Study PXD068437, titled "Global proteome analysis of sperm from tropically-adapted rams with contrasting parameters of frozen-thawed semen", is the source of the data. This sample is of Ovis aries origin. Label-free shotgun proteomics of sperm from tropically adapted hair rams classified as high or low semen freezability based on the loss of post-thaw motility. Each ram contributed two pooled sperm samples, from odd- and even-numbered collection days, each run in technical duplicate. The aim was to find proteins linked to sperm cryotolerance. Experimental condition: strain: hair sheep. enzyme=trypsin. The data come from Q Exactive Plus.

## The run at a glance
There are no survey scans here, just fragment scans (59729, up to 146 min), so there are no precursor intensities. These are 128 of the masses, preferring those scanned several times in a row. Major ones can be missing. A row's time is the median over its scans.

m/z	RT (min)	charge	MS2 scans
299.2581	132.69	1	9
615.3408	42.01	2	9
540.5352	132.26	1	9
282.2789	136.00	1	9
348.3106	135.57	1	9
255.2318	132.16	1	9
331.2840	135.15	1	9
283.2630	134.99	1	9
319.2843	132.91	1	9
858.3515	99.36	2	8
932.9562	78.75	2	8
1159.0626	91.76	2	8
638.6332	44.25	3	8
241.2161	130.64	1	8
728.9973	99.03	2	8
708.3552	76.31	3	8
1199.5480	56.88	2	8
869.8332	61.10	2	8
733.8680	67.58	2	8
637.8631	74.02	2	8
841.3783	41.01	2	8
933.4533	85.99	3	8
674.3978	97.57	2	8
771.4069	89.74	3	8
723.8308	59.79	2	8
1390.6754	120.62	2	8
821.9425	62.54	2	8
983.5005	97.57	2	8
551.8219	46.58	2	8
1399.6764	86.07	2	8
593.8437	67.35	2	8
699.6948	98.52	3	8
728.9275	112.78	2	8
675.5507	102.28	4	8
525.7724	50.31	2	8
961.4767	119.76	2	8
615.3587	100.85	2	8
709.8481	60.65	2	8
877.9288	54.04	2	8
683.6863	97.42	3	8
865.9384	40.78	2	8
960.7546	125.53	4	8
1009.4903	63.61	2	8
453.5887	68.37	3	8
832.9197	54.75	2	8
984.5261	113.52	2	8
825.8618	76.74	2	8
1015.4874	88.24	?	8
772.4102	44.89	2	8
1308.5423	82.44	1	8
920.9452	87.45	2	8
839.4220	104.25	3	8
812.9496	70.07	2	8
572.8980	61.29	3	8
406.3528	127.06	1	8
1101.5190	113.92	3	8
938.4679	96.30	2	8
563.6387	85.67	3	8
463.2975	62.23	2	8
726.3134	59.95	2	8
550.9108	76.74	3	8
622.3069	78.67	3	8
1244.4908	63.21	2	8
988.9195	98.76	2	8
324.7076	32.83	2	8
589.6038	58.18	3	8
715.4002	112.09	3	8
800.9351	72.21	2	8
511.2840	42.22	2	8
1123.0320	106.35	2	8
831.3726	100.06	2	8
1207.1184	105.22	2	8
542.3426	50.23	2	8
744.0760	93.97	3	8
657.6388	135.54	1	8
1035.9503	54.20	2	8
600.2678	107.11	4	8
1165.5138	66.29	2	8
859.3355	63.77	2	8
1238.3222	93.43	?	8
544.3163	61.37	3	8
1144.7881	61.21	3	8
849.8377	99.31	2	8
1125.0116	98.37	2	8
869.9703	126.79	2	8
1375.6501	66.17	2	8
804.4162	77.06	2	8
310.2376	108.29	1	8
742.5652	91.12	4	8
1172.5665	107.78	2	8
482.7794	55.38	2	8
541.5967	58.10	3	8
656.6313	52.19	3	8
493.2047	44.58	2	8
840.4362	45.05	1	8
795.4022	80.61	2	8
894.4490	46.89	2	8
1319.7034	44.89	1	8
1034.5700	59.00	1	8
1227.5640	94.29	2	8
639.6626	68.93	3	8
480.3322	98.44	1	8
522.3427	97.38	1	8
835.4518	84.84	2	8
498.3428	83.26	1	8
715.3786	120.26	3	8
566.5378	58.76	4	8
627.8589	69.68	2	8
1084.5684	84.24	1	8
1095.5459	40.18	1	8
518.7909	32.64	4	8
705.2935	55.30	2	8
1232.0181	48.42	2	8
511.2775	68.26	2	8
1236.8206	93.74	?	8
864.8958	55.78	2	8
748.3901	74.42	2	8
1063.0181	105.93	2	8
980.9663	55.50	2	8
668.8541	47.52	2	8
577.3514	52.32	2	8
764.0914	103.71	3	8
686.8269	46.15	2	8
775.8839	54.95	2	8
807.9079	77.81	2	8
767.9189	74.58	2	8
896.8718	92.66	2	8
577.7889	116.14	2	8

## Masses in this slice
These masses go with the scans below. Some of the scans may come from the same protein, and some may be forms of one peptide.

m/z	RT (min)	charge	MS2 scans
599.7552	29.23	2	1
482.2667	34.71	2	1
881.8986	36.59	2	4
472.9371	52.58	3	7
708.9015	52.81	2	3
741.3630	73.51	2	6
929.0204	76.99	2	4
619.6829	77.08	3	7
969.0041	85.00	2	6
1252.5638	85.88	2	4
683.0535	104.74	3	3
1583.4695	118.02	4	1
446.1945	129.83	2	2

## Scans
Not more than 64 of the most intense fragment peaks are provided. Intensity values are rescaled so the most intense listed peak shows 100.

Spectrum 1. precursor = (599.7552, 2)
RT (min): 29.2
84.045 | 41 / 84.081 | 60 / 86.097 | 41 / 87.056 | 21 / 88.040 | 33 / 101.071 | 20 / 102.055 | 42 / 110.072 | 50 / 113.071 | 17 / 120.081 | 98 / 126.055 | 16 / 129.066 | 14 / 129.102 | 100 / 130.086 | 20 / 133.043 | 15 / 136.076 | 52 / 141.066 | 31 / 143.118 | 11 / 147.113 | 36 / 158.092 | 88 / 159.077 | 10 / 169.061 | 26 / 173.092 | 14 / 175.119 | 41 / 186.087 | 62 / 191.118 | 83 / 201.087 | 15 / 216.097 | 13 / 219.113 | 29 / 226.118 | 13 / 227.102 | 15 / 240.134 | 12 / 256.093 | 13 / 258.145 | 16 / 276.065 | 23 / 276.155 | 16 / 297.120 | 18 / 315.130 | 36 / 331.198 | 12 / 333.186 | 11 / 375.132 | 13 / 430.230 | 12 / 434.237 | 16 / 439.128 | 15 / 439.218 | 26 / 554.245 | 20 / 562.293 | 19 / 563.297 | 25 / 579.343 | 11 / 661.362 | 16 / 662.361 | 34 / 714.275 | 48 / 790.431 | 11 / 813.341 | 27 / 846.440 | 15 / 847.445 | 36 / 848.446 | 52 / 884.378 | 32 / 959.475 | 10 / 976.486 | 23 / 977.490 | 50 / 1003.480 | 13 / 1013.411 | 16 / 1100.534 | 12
Possible identities:
  NAEAVC[Carbamidomethyl]DYEK [99%]
Fragment ions:
  84.05 imm E-H2O
  84.08 imm K-NH3
  87.06 a(1)
  88.04 imm D
  102.06 imm E
  129.10 y(1)-H2O
  130.09 y(1)-NH3
  133.04 imm C(cam)
  136.08 imm Y
  147.11 y(1)
  158.09 a(2)
  169.06 b(2)-NH3
  186.09 b(2)
  258.15 y(2)-H2O
  276.16 y(2)
  297.12 b(3)-H2O
  315.13 b(3)
  375.13 int VC[Carbamidomethyl]D
  439.13 int C[Carbamidomethyl]DY
  439.22 y(3)
  554.25 y(4)
  714.28 y(5)
  813.34 y(6)
  884.38 y(7)

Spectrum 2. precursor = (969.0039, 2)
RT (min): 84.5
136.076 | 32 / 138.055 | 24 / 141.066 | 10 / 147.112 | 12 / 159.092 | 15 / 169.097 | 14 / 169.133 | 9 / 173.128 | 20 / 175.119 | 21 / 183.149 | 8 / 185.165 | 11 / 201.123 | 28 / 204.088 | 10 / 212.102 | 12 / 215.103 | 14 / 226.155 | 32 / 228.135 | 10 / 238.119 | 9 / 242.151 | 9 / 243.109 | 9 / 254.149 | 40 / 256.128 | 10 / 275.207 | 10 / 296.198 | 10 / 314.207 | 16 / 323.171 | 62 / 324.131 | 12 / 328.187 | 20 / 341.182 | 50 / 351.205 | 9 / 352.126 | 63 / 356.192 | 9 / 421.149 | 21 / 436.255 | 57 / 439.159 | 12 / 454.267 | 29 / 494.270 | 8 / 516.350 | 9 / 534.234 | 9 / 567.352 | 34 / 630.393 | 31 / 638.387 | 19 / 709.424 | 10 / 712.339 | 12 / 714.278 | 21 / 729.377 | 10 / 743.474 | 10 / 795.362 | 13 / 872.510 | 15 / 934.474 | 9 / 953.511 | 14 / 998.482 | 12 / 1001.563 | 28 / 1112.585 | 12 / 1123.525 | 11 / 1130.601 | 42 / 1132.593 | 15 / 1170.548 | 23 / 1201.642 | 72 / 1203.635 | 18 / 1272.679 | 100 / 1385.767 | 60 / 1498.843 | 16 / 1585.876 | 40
Possible identities:
  S[Phospho]AISLLAAEEEINQLKK [99%]
Fragment ions:
  141.07 b(2)-H3PO4
  147.11 y(1)
  173.13 int IS-CO
  201.12 int IS
  228.14 int IN
  242.15 int QL
  243.11 int NQ
  254.15 b(3)-H3PO4
  275.21 y(2)
  296.20 int ISL-H2O
  314.21 int ISL
  324.13 a(3)
  341.18 b(4)-H3PO4
  352.13 b(3)
  356.19 int INQ
  421.15 b(4)-H2O
  439.16 b(4)
  454.27 b(5)-H3PO4
  516.35 y(4)
  534.23 b(5)-H2O
  567.35 b(6)-H3PO4
  630.39 y(5)
  638.39 b(7)-H3PO4
  709.42 b(8)-H3PO4
  743.47 y(6)
  872.51 y(7)
  1001.56 y(8)
  1112.59 y(9)-H2O
  1130.60 y(9)
  1201.64 y(10)
  1272.68 y(11)
  1385.77 y(12)
  1498.84 y(13)
  1585.88 y(14)

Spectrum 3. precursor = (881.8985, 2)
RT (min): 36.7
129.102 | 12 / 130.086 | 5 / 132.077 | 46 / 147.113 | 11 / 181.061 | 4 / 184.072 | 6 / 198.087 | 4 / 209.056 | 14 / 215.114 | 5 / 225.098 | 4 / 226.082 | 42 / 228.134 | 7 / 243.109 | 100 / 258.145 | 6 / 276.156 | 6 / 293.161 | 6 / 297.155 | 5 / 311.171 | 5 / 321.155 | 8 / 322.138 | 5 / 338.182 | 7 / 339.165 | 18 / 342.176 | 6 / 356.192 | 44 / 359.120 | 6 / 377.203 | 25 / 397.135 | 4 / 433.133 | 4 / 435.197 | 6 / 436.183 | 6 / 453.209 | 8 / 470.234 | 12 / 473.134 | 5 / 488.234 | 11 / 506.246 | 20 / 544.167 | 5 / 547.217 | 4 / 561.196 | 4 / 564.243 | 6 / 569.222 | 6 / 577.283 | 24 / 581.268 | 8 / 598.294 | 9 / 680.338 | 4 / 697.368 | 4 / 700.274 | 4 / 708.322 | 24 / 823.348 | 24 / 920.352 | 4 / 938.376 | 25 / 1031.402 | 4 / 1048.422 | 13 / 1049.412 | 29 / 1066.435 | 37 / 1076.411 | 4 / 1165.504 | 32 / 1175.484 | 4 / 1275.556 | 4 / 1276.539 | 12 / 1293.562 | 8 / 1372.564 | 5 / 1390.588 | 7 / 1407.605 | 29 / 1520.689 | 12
Possible identities:
  NQLNQVQDDMAETEK [99%]
Fragment ions:
  129.10 y(1)-H2O
  130.09 y(1)-NH3
  147.11 y(1)
  215.11 a(2)
  225.10 b(2)-H2O
  226.08 b(2)-NH3
  228.13 int LN
  243.11 b(2)
  258.15 y(2)-H2O
  276.16 y(2)
  338.18 b(3)-H2O
  339.17 b(3)-NH3
  342.18 int NQV
  356.19 b(3)
  359.12 int QDD
  377.20 y(3)
  453.21 b(4)-NH3
  470.23 b(4)
  488.23 y(4)-H2O
  506.25 y(4)
  577.28 y(5)
  581.27 b(5)-NH3
  598.29 b(5)
  680.34 b(6)-NH3
  697.37 b(6)
  708.32 y(6)
  823.35 y(7)
  938.38 y(8)
  1048.42 y(9)-H2O
  1049.41 y(9)-NH3
  1066.44 y(9)
  1165.50 y(10)
  1275.56 y(11)-H2O
  1276.54 y(11)-NH3
  1293.56 y(11)
  1390.59 y(12)-NH3
  1407.61 y(12)
  1520.69 y(13)

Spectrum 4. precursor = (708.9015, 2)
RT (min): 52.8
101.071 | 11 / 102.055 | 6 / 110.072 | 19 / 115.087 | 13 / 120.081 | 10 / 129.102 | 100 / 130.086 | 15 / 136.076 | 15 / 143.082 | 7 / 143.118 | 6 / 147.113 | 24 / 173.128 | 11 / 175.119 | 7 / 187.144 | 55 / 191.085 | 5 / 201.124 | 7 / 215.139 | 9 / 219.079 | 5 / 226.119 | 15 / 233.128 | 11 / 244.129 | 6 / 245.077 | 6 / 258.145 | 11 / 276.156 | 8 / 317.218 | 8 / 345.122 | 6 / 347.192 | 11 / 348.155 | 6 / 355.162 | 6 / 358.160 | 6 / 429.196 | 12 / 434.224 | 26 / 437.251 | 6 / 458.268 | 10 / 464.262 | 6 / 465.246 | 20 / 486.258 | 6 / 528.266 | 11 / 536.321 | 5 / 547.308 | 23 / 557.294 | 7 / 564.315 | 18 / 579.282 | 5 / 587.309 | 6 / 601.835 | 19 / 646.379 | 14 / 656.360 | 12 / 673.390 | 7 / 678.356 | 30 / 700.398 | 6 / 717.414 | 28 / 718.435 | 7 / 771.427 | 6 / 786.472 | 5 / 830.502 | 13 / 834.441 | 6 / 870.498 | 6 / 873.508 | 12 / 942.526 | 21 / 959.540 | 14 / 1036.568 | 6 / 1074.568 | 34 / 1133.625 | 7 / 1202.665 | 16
Possible identities:
  TLKDEIAVLSAEK [99%]
Fragment ions:
  102.06 imm E
  129.10 y(1)-H2O
  130.09 y(1)-NH3
  147.11 y(1)
  173.13 int LS-CO
  187.14 a(2)
  201.12 int LS
  215.14 b(2)
  244.13 int KD
  245.08 int DE
  258.15 y(2)-H2O
  276.16 y(2)
  347.19 y(3)
  358.16 int DEI
  429.20 int DEIA
  434.22 y(4)
  486.26 int LKDE
  547.31 y(5)
  587.31 b(5)
  601.84 y(11)++
  646.38 y(6)
  717.41 y(7)
  771.43 b(7)
  830.50 y(8)
  870.50 b(8)
  959.54 y(9)
  1074.57 y(10)
  1202.67 y(11)
Probable co-eluting peptide: VDIHVNPQSPYSLQEVAVK/3 at m/z 708.38, with y(3) 317.22, b(4) 465.25, b(5) 564.32, y(6) 673.39, b(6) 678.36, y(7) 786.47, y(8) 873.51, y(9) 1036.57, y(10) 1133.63

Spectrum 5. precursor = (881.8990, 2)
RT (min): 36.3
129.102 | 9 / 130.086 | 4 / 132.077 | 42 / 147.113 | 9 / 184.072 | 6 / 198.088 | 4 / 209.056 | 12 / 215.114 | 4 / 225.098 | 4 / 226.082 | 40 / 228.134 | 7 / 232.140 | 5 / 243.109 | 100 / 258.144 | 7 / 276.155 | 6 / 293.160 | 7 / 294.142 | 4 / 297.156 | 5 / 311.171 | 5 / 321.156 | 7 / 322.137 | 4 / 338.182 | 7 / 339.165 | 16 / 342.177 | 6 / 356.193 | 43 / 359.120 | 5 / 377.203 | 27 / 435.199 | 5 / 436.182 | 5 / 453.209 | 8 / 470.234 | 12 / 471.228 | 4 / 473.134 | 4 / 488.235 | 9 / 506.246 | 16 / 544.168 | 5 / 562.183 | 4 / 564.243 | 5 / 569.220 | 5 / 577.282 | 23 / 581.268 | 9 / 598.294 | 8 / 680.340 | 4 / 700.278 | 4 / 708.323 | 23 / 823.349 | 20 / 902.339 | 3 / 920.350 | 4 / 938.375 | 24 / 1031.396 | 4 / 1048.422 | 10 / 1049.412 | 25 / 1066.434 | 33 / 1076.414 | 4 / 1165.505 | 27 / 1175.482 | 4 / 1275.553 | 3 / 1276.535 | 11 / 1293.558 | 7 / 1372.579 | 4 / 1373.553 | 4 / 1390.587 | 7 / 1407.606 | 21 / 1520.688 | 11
The same precursor as scan 3 and at about the same time. The peaks in common include scan 3's y(6), y(7), y(8), y(9), y(10), y(11), y(12) and y(13).
Possible identities:
  NQLNQVQDDMAETEK [99%]
Fragment ions:
  129.10 y(1)-H2O
  130.09 y(1)-NH3
  147.11 y(1)
  215.11 a(2)
  225.10 b(2)-H2O
  226.08 b(2)-NH3
  228.13 int LN
  243.11 b(2)
  258.14 y(2)-H2O
  276.16 y(2)
  338.18 b(3)-H2O
  339.17 b(3)-NH3
  342.18 int NQV
  356.19 b(3)
  359.12 int QDD
  377.20 y(3)
  453.21 b(4)-NH3
  470.23 b(4)
  488.24 y(4)-H2O
  506.25 y(4)
  577.28 y(5)
  581.27 b(5)-NH3
  598.29 b(5)
  680.34 b(6)-NH3
  708.32 y(6)
  823.35 y(7)
  938.38 y(8)
  1048.42 y(9)-H2O
  1049.41 y(9)-NH3
  1066.43 y(9)
  1165.51 y(10)
  1275.55 y(11)-H2O
  1276.54 y(11)-NH3
  1293.56 y(11)
  1390.59 y(12)-NH3
  1407.61 y(12)
  1520.69 y(13)

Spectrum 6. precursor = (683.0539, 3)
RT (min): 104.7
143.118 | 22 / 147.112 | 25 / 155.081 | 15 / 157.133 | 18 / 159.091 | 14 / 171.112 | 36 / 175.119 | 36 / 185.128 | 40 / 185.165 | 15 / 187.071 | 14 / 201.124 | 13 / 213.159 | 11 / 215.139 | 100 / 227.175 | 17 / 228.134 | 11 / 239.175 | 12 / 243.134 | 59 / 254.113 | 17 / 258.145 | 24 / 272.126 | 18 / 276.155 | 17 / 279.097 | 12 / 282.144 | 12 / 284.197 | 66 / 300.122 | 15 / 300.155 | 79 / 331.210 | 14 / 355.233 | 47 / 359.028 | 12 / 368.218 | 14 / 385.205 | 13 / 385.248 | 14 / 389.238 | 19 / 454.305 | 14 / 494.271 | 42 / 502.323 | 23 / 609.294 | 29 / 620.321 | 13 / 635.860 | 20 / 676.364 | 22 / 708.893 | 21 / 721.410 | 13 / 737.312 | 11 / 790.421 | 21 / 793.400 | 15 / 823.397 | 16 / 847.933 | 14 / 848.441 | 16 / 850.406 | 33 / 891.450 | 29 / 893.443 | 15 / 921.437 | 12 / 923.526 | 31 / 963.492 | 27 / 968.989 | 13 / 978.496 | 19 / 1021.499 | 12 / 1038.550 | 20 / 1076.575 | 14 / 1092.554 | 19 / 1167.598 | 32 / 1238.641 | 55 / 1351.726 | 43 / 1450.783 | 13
Possible identities:
  LEGLLAVLAEDGHQVLLEK [99%]
Fragment ions:
  147.11 y(1)
  215.14 a(2)
  243.13 b(2)
  258.15 y(2)-H2O
  276.16 y(2)
  282.14 b(3)-H2O
  284.20 int GLL
  300.16 b(3)
  355.23 int GLLA
  389.24 y(3)
  454.31 int QVLL
  502.32 y(4)
  676.36 y(12)++
  923.53 y(8)
  1038.55 y(9)
  1167.60 y(10)
  1238.64 y(11)
  1351.73 y(12)
  1450.78 y(13)

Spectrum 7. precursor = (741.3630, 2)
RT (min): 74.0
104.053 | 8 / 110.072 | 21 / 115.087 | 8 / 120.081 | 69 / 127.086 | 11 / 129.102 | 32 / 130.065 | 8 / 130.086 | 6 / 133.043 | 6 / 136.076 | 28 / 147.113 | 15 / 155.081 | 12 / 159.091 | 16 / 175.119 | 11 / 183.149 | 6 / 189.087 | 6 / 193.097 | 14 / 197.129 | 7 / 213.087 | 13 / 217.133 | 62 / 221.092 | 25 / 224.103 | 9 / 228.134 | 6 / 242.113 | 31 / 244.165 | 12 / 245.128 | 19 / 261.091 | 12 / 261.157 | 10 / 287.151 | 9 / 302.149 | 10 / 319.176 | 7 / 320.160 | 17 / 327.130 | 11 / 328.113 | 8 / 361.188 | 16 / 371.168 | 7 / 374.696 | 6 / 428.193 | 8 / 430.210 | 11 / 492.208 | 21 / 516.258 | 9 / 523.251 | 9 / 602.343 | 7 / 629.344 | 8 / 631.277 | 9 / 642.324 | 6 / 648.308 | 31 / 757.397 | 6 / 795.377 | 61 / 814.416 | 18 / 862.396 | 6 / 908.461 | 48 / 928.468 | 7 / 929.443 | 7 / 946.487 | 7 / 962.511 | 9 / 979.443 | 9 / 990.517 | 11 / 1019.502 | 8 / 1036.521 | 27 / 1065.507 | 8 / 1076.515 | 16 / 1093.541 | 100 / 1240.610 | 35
Possible identities: no confident match

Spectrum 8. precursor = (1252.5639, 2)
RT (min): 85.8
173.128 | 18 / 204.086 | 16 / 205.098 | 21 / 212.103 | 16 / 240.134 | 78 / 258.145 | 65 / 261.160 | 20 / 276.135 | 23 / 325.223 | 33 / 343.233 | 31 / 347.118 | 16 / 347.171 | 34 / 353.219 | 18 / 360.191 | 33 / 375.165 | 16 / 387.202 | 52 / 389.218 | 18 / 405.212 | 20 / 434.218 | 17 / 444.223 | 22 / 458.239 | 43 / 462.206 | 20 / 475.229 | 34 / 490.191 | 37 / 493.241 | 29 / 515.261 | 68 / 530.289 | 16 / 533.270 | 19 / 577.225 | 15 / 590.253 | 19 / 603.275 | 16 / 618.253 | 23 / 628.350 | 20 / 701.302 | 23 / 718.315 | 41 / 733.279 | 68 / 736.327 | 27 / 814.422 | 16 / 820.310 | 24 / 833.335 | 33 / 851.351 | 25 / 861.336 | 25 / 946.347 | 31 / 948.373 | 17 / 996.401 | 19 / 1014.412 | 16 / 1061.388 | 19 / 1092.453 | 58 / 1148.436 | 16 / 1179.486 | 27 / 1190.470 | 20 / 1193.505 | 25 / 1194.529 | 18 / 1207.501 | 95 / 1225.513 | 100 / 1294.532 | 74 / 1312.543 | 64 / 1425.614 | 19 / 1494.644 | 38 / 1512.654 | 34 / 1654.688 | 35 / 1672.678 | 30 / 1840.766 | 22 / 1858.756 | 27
Possible identities: unassigned

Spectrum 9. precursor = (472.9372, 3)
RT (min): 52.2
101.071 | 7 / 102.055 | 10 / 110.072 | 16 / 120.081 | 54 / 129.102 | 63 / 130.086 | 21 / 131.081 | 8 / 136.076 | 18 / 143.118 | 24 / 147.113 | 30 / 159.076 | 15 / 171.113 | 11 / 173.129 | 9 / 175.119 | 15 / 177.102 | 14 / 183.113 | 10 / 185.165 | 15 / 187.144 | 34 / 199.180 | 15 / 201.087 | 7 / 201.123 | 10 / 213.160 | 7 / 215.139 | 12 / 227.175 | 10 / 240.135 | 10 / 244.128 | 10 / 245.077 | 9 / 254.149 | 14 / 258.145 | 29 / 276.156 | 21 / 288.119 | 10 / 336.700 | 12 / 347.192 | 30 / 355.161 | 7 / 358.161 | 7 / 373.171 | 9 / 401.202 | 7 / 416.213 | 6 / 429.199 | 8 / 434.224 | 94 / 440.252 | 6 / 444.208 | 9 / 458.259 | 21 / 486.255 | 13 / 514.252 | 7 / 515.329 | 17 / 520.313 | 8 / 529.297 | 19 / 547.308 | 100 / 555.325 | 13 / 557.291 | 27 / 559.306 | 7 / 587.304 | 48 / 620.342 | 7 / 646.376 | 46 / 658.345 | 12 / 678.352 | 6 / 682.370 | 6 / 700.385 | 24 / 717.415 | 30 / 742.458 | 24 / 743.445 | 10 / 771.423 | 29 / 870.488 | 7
The same neutral mass as scan 4, at another charge. Shared peaks include that scan's b(8), y(1), y(2), y(3), y(4), y(5), y(6) and y(7).
Possible identities:
  TLKDEIAVLSAEK [99%]
Fragment ions:
  102.06 imm E
  129.10 y(1)-H2O
  130.09 y(1)-NH3
  131.08 int SA-CO
  143.12 int AV-CO
  147.11 y(1)
  159.08 int SA
  171.11 int AV
  173.13 int LS-CO
  183.11 int LS-H2O
  185.17 int VL-CO
  187.14 a(2)
  201.09 int AE
  201.12 int LS
  213.16 int VL
  215.14 b(2)
  244.13 int KD
  245.08 int DE
  258.15 y(2)-H2O
  276.16 y(2)
  288.12 int SAE
  347.19 y(3)
  355.16 int KDE-H2O
  358.16 int DEI
  373.17 int KDE
  401.20 int LSAE
  416.21 y(4)-H2O
  429.20 int DEIA
  434.22 y(4)
  440.25 b(4)-H2O
  458.26 b(4)
  486.26 int LKDE
  529.30 y(5)-H2O
  547.31 y(5)
  559.31 a(5)
  587.30 b(5)
  646.38 y(6)
  682.37 b(6)-H2O
  700.39 b(6)
  717.42 y(7)
  771.42 b(7)
  870.49 b(8)

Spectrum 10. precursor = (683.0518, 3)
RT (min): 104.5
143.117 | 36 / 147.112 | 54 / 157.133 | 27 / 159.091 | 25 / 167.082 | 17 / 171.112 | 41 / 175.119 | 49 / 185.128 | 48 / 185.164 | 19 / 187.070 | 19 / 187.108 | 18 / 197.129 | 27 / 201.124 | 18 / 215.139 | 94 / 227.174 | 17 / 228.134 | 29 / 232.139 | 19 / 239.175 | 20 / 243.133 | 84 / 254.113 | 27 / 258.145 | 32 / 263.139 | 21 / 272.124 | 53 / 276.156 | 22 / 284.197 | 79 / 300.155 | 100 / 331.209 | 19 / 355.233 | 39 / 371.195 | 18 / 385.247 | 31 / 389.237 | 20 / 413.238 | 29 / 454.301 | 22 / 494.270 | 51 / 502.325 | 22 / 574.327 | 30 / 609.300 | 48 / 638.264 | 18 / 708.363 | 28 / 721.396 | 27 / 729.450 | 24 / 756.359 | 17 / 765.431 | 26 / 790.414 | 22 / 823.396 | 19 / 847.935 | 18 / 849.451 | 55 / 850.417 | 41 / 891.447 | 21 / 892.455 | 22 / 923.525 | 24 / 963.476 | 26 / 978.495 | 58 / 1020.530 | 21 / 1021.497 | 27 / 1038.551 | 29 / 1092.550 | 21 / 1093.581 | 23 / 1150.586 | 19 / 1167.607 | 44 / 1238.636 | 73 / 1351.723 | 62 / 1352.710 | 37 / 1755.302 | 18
The same precursor as scan 6 and at about the same time. The peaks in common include scan 6's y(2), y(3), y(4), y(8), y(9), y(10), y(11) and y(12).
Possible identities:
  LEGLLAVLAEDGHQVLLEK [99%]
Fragment ions:
  147.11 y(1)
  215.14 a(2)
  243.13 b(2)
  258.15 y(2)-H2O
  276.16 y(2)
  284.20 int GLL
  300.16 b(3)
  355.23 int GLLA
  385.25 a(4)
  389.24 y(3)
  413.24 b(4)
  454.30 int QVLL
  502.33 y(4)
  729.45 y(6)
  923.53 y(8)
  1020.53 y(9)-H2O
  1038.55 y(9)
  1150.59 y(10)-NH3
  1167.61 y(10)
  1238.64 y(11)
  1351.72 y(12)

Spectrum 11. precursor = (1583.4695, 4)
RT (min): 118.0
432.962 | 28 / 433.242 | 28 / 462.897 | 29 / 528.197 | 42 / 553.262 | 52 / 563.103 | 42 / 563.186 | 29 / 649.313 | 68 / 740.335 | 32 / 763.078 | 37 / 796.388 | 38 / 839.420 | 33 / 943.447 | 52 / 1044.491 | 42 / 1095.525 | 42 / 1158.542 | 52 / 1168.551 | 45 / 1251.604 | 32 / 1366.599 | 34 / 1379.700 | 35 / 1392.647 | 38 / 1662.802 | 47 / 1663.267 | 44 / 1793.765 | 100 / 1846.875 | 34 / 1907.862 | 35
Possible identities: no reliable match

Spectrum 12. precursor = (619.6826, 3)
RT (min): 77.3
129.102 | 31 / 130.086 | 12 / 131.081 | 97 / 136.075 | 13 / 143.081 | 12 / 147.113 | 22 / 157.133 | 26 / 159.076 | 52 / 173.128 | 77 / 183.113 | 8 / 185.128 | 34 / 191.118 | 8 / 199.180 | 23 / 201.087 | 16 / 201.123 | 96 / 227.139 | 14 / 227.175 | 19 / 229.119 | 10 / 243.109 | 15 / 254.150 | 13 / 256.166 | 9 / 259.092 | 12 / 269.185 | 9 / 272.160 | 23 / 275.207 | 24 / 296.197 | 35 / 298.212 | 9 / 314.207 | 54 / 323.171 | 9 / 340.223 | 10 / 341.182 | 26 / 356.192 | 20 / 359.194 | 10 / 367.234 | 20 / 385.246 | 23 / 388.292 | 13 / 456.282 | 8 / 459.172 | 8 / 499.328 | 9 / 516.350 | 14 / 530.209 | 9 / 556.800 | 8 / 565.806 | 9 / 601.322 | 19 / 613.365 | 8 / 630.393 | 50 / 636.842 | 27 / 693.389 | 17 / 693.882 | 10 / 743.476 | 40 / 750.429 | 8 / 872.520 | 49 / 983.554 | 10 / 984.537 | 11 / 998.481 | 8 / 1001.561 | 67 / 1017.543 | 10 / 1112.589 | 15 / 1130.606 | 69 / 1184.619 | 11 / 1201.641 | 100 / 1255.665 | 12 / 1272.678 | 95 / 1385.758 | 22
Compared with scan 2, the neutral mass is about 79.97 Da lighter. Recurring here: scan 2's y(5), y(6), y(7), y(8), y(9), y(10), y(11) and y(12). Moved by the same mass: that scan's b(3) to 272.16, b(4) to 359.19.
Possible identities:
  SAISLLAAEEEINQLKK [99%]
Fragment ions:
  129.10 y(1)-H2O
  130.09 y(1)-NH3
  131.08 a(2)
  143.08 int AA
  147.11 y(1)
  157.13 int AI-CO
  159.08 b(2)
  173.13 int IS-CO
  183.11 int IS-H2O
  185.13 int AI
  199.18 int LL-CO
  201.09 int AE
  201.12 int IS
  227.18 int LL
  243.11 int NQ
  254.15 b(3)-H2O
  256.17 int LAA
  259.09 int EE
  272.16 b(3)
  275.21 y(2)
  296.20 int ISL-H2O
  298.21 int LLA
  314.21 int ISL
  341.18 b(4)-H2O
  356.19 int INQ
  359.19 b(4)
  385.25 int AISL
  388.29 y(3)
  459.17 int AEEE
  499.33 y(4)-NH3
  516.35 y(4)
  556.80 y(9)-H2O++
  565.81 y(9)++
  601.32 y(10)++
  613.37 y(5)-NH3
  630.39 y(5)
  636.84 y(11)++
  693.39 y(12)++
  743.48 y(6)
  872.52 y(7)
  983.55 y(8)-H2O
  984.54 y(8)-NH3
  1001.56 y(8)
  1112.59 y(9)-H2O
  1130.61 y(9)
  1184.62 y(10)-NH3
  1201.64 y(10)
  1272.68 y(11)
  1385.76 y(12)

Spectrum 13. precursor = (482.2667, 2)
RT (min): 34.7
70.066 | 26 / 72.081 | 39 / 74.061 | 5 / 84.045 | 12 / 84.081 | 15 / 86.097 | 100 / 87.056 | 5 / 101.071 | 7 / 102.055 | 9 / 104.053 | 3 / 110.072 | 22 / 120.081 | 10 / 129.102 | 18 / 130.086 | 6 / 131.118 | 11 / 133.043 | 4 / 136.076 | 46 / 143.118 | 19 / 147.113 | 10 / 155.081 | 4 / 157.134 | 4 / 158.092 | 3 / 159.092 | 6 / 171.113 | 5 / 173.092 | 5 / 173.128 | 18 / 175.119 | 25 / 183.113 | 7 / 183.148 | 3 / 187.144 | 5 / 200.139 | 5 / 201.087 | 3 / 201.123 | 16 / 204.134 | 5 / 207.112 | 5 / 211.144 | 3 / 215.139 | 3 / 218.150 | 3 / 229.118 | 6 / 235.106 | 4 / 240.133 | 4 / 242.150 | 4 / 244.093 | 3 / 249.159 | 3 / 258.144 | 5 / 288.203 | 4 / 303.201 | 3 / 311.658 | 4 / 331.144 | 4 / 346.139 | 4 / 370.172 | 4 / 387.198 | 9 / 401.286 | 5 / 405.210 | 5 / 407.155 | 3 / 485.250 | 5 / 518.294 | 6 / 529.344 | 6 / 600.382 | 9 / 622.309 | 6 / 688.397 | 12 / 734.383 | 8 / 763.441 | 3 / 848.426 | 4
Possible identities:
  EAYAQILR [99%]
Fragment ions:
  84.05 imm E-H2O
  86.10 imm L/I
  101.07 imm Q
  102.06 a(1)
  136.08 imm Y
  158.09 y(1)-NH3
  173.09 a(2)
  175.12 y(1)
  201.09 b(2)
  288.20 y(2)
  346.14 b(3)-H2O
  401.29 y(3)
  529.34 y(4)
  600.38 y(5)
  763.44 y(6)

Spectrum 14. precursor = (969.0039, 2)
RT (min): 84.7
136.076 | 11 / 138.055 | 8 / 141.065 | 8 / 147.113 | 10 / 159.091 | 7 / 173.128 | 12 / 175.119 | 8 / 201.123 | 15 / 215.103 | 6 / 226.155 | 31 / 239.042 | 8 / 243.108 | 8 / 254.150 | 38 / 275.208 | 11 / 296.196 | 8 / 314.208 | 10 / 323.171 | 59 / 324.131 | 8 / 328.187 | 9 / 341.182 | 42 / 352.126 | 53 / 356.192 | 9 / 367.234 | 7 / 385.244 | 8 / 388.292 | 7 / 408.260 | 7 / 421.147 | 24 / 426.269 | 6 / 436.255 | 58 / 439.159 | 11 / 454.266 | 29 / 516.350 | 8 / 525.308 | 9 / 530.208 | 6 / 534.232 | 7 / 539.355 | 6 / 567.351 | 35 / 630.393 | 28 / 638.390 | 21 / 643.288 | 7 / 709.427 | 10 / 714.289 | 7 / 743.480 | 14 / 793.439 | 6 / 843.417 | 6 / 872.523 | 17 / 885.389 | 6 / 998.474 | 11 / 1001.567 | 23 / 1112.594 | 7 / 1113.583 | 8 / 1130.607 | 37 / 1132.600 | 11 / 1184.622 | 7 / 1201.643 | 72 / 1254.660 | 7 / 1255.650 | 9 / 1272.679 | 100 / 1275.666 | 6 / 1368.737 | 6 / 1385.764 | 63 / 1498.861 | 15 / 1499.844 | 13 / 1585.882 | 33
The same precursor as scan 2 and at about the same time. The peaks in common include that scan's y(7), y(8), y(9), y(10), y(11), y(12), y(13) and y(14).
Possible identities:
  S[Phospho]AISLLAAEEEINQLKK [95%]
Fragment ions:
  141.07 b(2)-H3PO4
  147.11 y(1)
  173.13 int IS-CO
  201.12 int IS
  239.04 b(2)
  243.11 int NQ
  254.15 b(3)-H3PO4
  275.21 y(2)
  296.20 int ISL-H2O
  314.21 int ISL
  324.13 a(3)
  341.18 b(4)-H3PO4
  352.13 b(3)
  356.19 int INQ
  385.24 int AISL
  388.29 y(3)
  421.15 b(4)-H2O
  439.16 b(4)
  454.27 b(5)-H3PO4
  516.35 y(4)
  534.23 b(5)-H2O
  567.35 b(6)-H3PO4
  630.39 y(5)
  638.39 b(7)-H3PO4
  709.43 b(8)-H3PO4
  743.48 y(6)
  793.44 y(14)++
  872.52 y(7)
  1001.57 y(8)
  1112.59 y(9)-H2O
  1113.58 y(9)-NH3
  1130.61 y(9)
  1184.62 y(10)-NH3
  1201.64 y(10)
  1254.66 y(11)-H2O
  1255.65 y(11)-NH3
  1272.68 y(11)
  1368.74 y(12)-NH3
  1385.76 y(12)
  1498.86 y(13)
  1585.88 y(14)

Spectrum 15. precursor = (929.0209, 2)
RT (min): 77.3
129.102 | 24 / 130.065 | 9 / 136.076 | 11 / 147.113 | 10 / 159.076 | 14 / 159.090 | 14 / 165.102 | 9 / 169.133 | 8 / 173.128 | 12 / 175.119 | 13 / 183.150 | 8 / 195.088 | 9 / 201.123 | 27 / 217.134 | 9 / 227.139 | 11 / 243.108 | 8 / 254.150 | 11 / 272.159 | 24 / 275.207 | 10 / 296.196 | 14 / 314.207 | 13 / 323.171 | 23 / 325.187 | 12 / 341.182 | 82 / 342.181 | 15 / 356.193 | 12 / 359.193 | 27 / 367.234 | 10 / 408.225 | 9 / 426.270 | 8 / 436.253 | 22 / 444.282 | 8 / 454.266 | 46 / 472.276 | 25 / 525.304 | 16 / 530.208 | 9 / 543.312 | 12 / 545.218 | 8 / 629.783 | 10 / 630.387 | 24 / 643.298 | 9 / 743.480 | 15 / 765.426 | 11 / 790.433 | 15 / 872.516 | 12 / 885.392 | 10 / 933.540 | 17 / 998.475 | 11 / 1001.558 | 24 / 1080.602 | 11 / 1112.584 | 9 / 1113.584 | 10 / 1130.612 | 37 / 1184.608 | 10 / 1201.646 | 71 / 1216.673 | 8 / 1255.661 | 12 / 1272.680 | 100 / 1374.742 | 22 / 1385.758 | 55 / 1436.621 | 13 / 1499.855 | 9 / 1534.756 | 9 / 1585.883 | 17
Same neutral mass as scan 12, at another charge and at about the same time. Shared peaks include scan 12's y(5), y(6), y(7), y(8), y(9), y(10), y(11) and y(12).
Possible identities:
  SAISLLAAEEEINQLKK [99%]
Fragment ions:
  129.10 y(1)-H2O
  147.11 y(1)
  159.08 b(2)
  173.13 int IS-CO
  201.12 int IS
  243.11 int NQ
  254.15 b(3)-H2O
  272.16 b(3)
  275.21 y(2)
  296.20 int ISL-H2O
  314.21 int ISL
  341.18 b(4)-H2O
  356.19 int INQ
  359.19 b(4)
  444.28 a(5)
  454.27 b(5)-H2O
  472.28 b(5)
  630.39 y(5)
  743.48 y(6)
  872.52 y(7)
  1001.56 y(8)
  1112.58 y(9)-H2O
  1113.58 y(9)-NH3
  1130.61 y(9)
  1184.61 y(10)-NH3
  1201.65 y(10)
  1255.66 y(11)-NH3
  1272.68 y(11)
  1385.76 y(12)
  1585.88 y(14)

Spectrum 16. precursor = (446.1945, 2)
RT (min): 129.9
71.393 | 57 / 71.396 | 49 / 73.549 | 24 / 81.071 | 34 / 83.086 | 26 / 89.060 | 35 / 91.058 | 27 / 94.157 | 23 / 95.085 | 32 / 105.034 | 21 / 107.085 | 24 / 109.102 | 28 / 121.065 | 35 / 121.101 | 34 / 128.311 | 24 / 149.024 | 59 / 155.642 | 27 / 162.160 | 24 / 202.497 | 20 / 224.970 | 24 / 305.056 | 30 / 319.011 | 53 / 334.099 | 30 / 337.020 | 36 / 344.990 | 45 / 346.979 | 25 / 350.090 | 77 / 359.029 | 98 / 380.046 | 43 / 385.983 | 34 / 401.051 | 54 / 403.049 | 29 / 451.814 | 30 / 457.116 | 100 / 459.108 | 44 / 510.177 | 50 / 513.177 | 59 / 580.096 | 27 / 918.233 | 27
Possible identities: unassigned

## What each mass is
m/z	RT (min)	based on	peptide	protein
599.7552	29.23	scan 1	NAEAVC[Carbamidomethyl]DYEK	Mitochondria-eating protein (A0A836AAQ4)
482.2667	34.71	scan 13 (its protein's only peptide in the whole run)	EAYAQILR	Tctex1 domain-containing protein 3 (A0A836D3F5) (rests on one peptide)
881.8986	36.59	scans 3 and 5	NQLNQVQDDMAETEK	Mitochondria-eating protein (A0A836AAQ4)
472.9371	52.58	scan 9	TLKDEIAVLSAEK	Mitochondria-eating protein (A0A836AAQ4)
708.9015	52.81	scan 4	TLKDEIAVLSAEK	Mitochondria-eating protein (A0A836AAQ4)
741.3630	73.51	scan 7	unknown	-
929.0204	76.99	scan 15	SAISLLAAEEEINQLKK	Mitochondria-eating protein (A0A836AAQ4)
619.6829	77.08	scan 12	SAISLLAAEEEINQLKK	Mitochondria-eating protein (A0A836AAQ4)
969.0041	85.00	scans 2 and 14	S[Phospho]AISLLAAEEEINQLKK	Mitochondria-eating protein (A0A836AAQ4)
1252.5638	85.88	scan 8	unknown	-
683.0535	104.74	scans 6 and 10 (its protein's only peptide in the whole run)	LEGLLAVLAEDGHQVLLEK	Choline O-acetyltransferase (A0A835ZJB8) (rests on one peptide)
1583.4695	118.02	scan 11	unknown	-
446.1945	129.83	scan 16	unknown	-

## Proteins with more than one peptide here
- Scans 1, 2, 3, 4, 5, 9, 12, 14 and 15: 4 peptides of Mitochondria-eating protein (JEQ12_017406, A0A836AAQ4). These scans cover residues 131-145, 154-170, 222-231 and 235-247 of its 639 residues.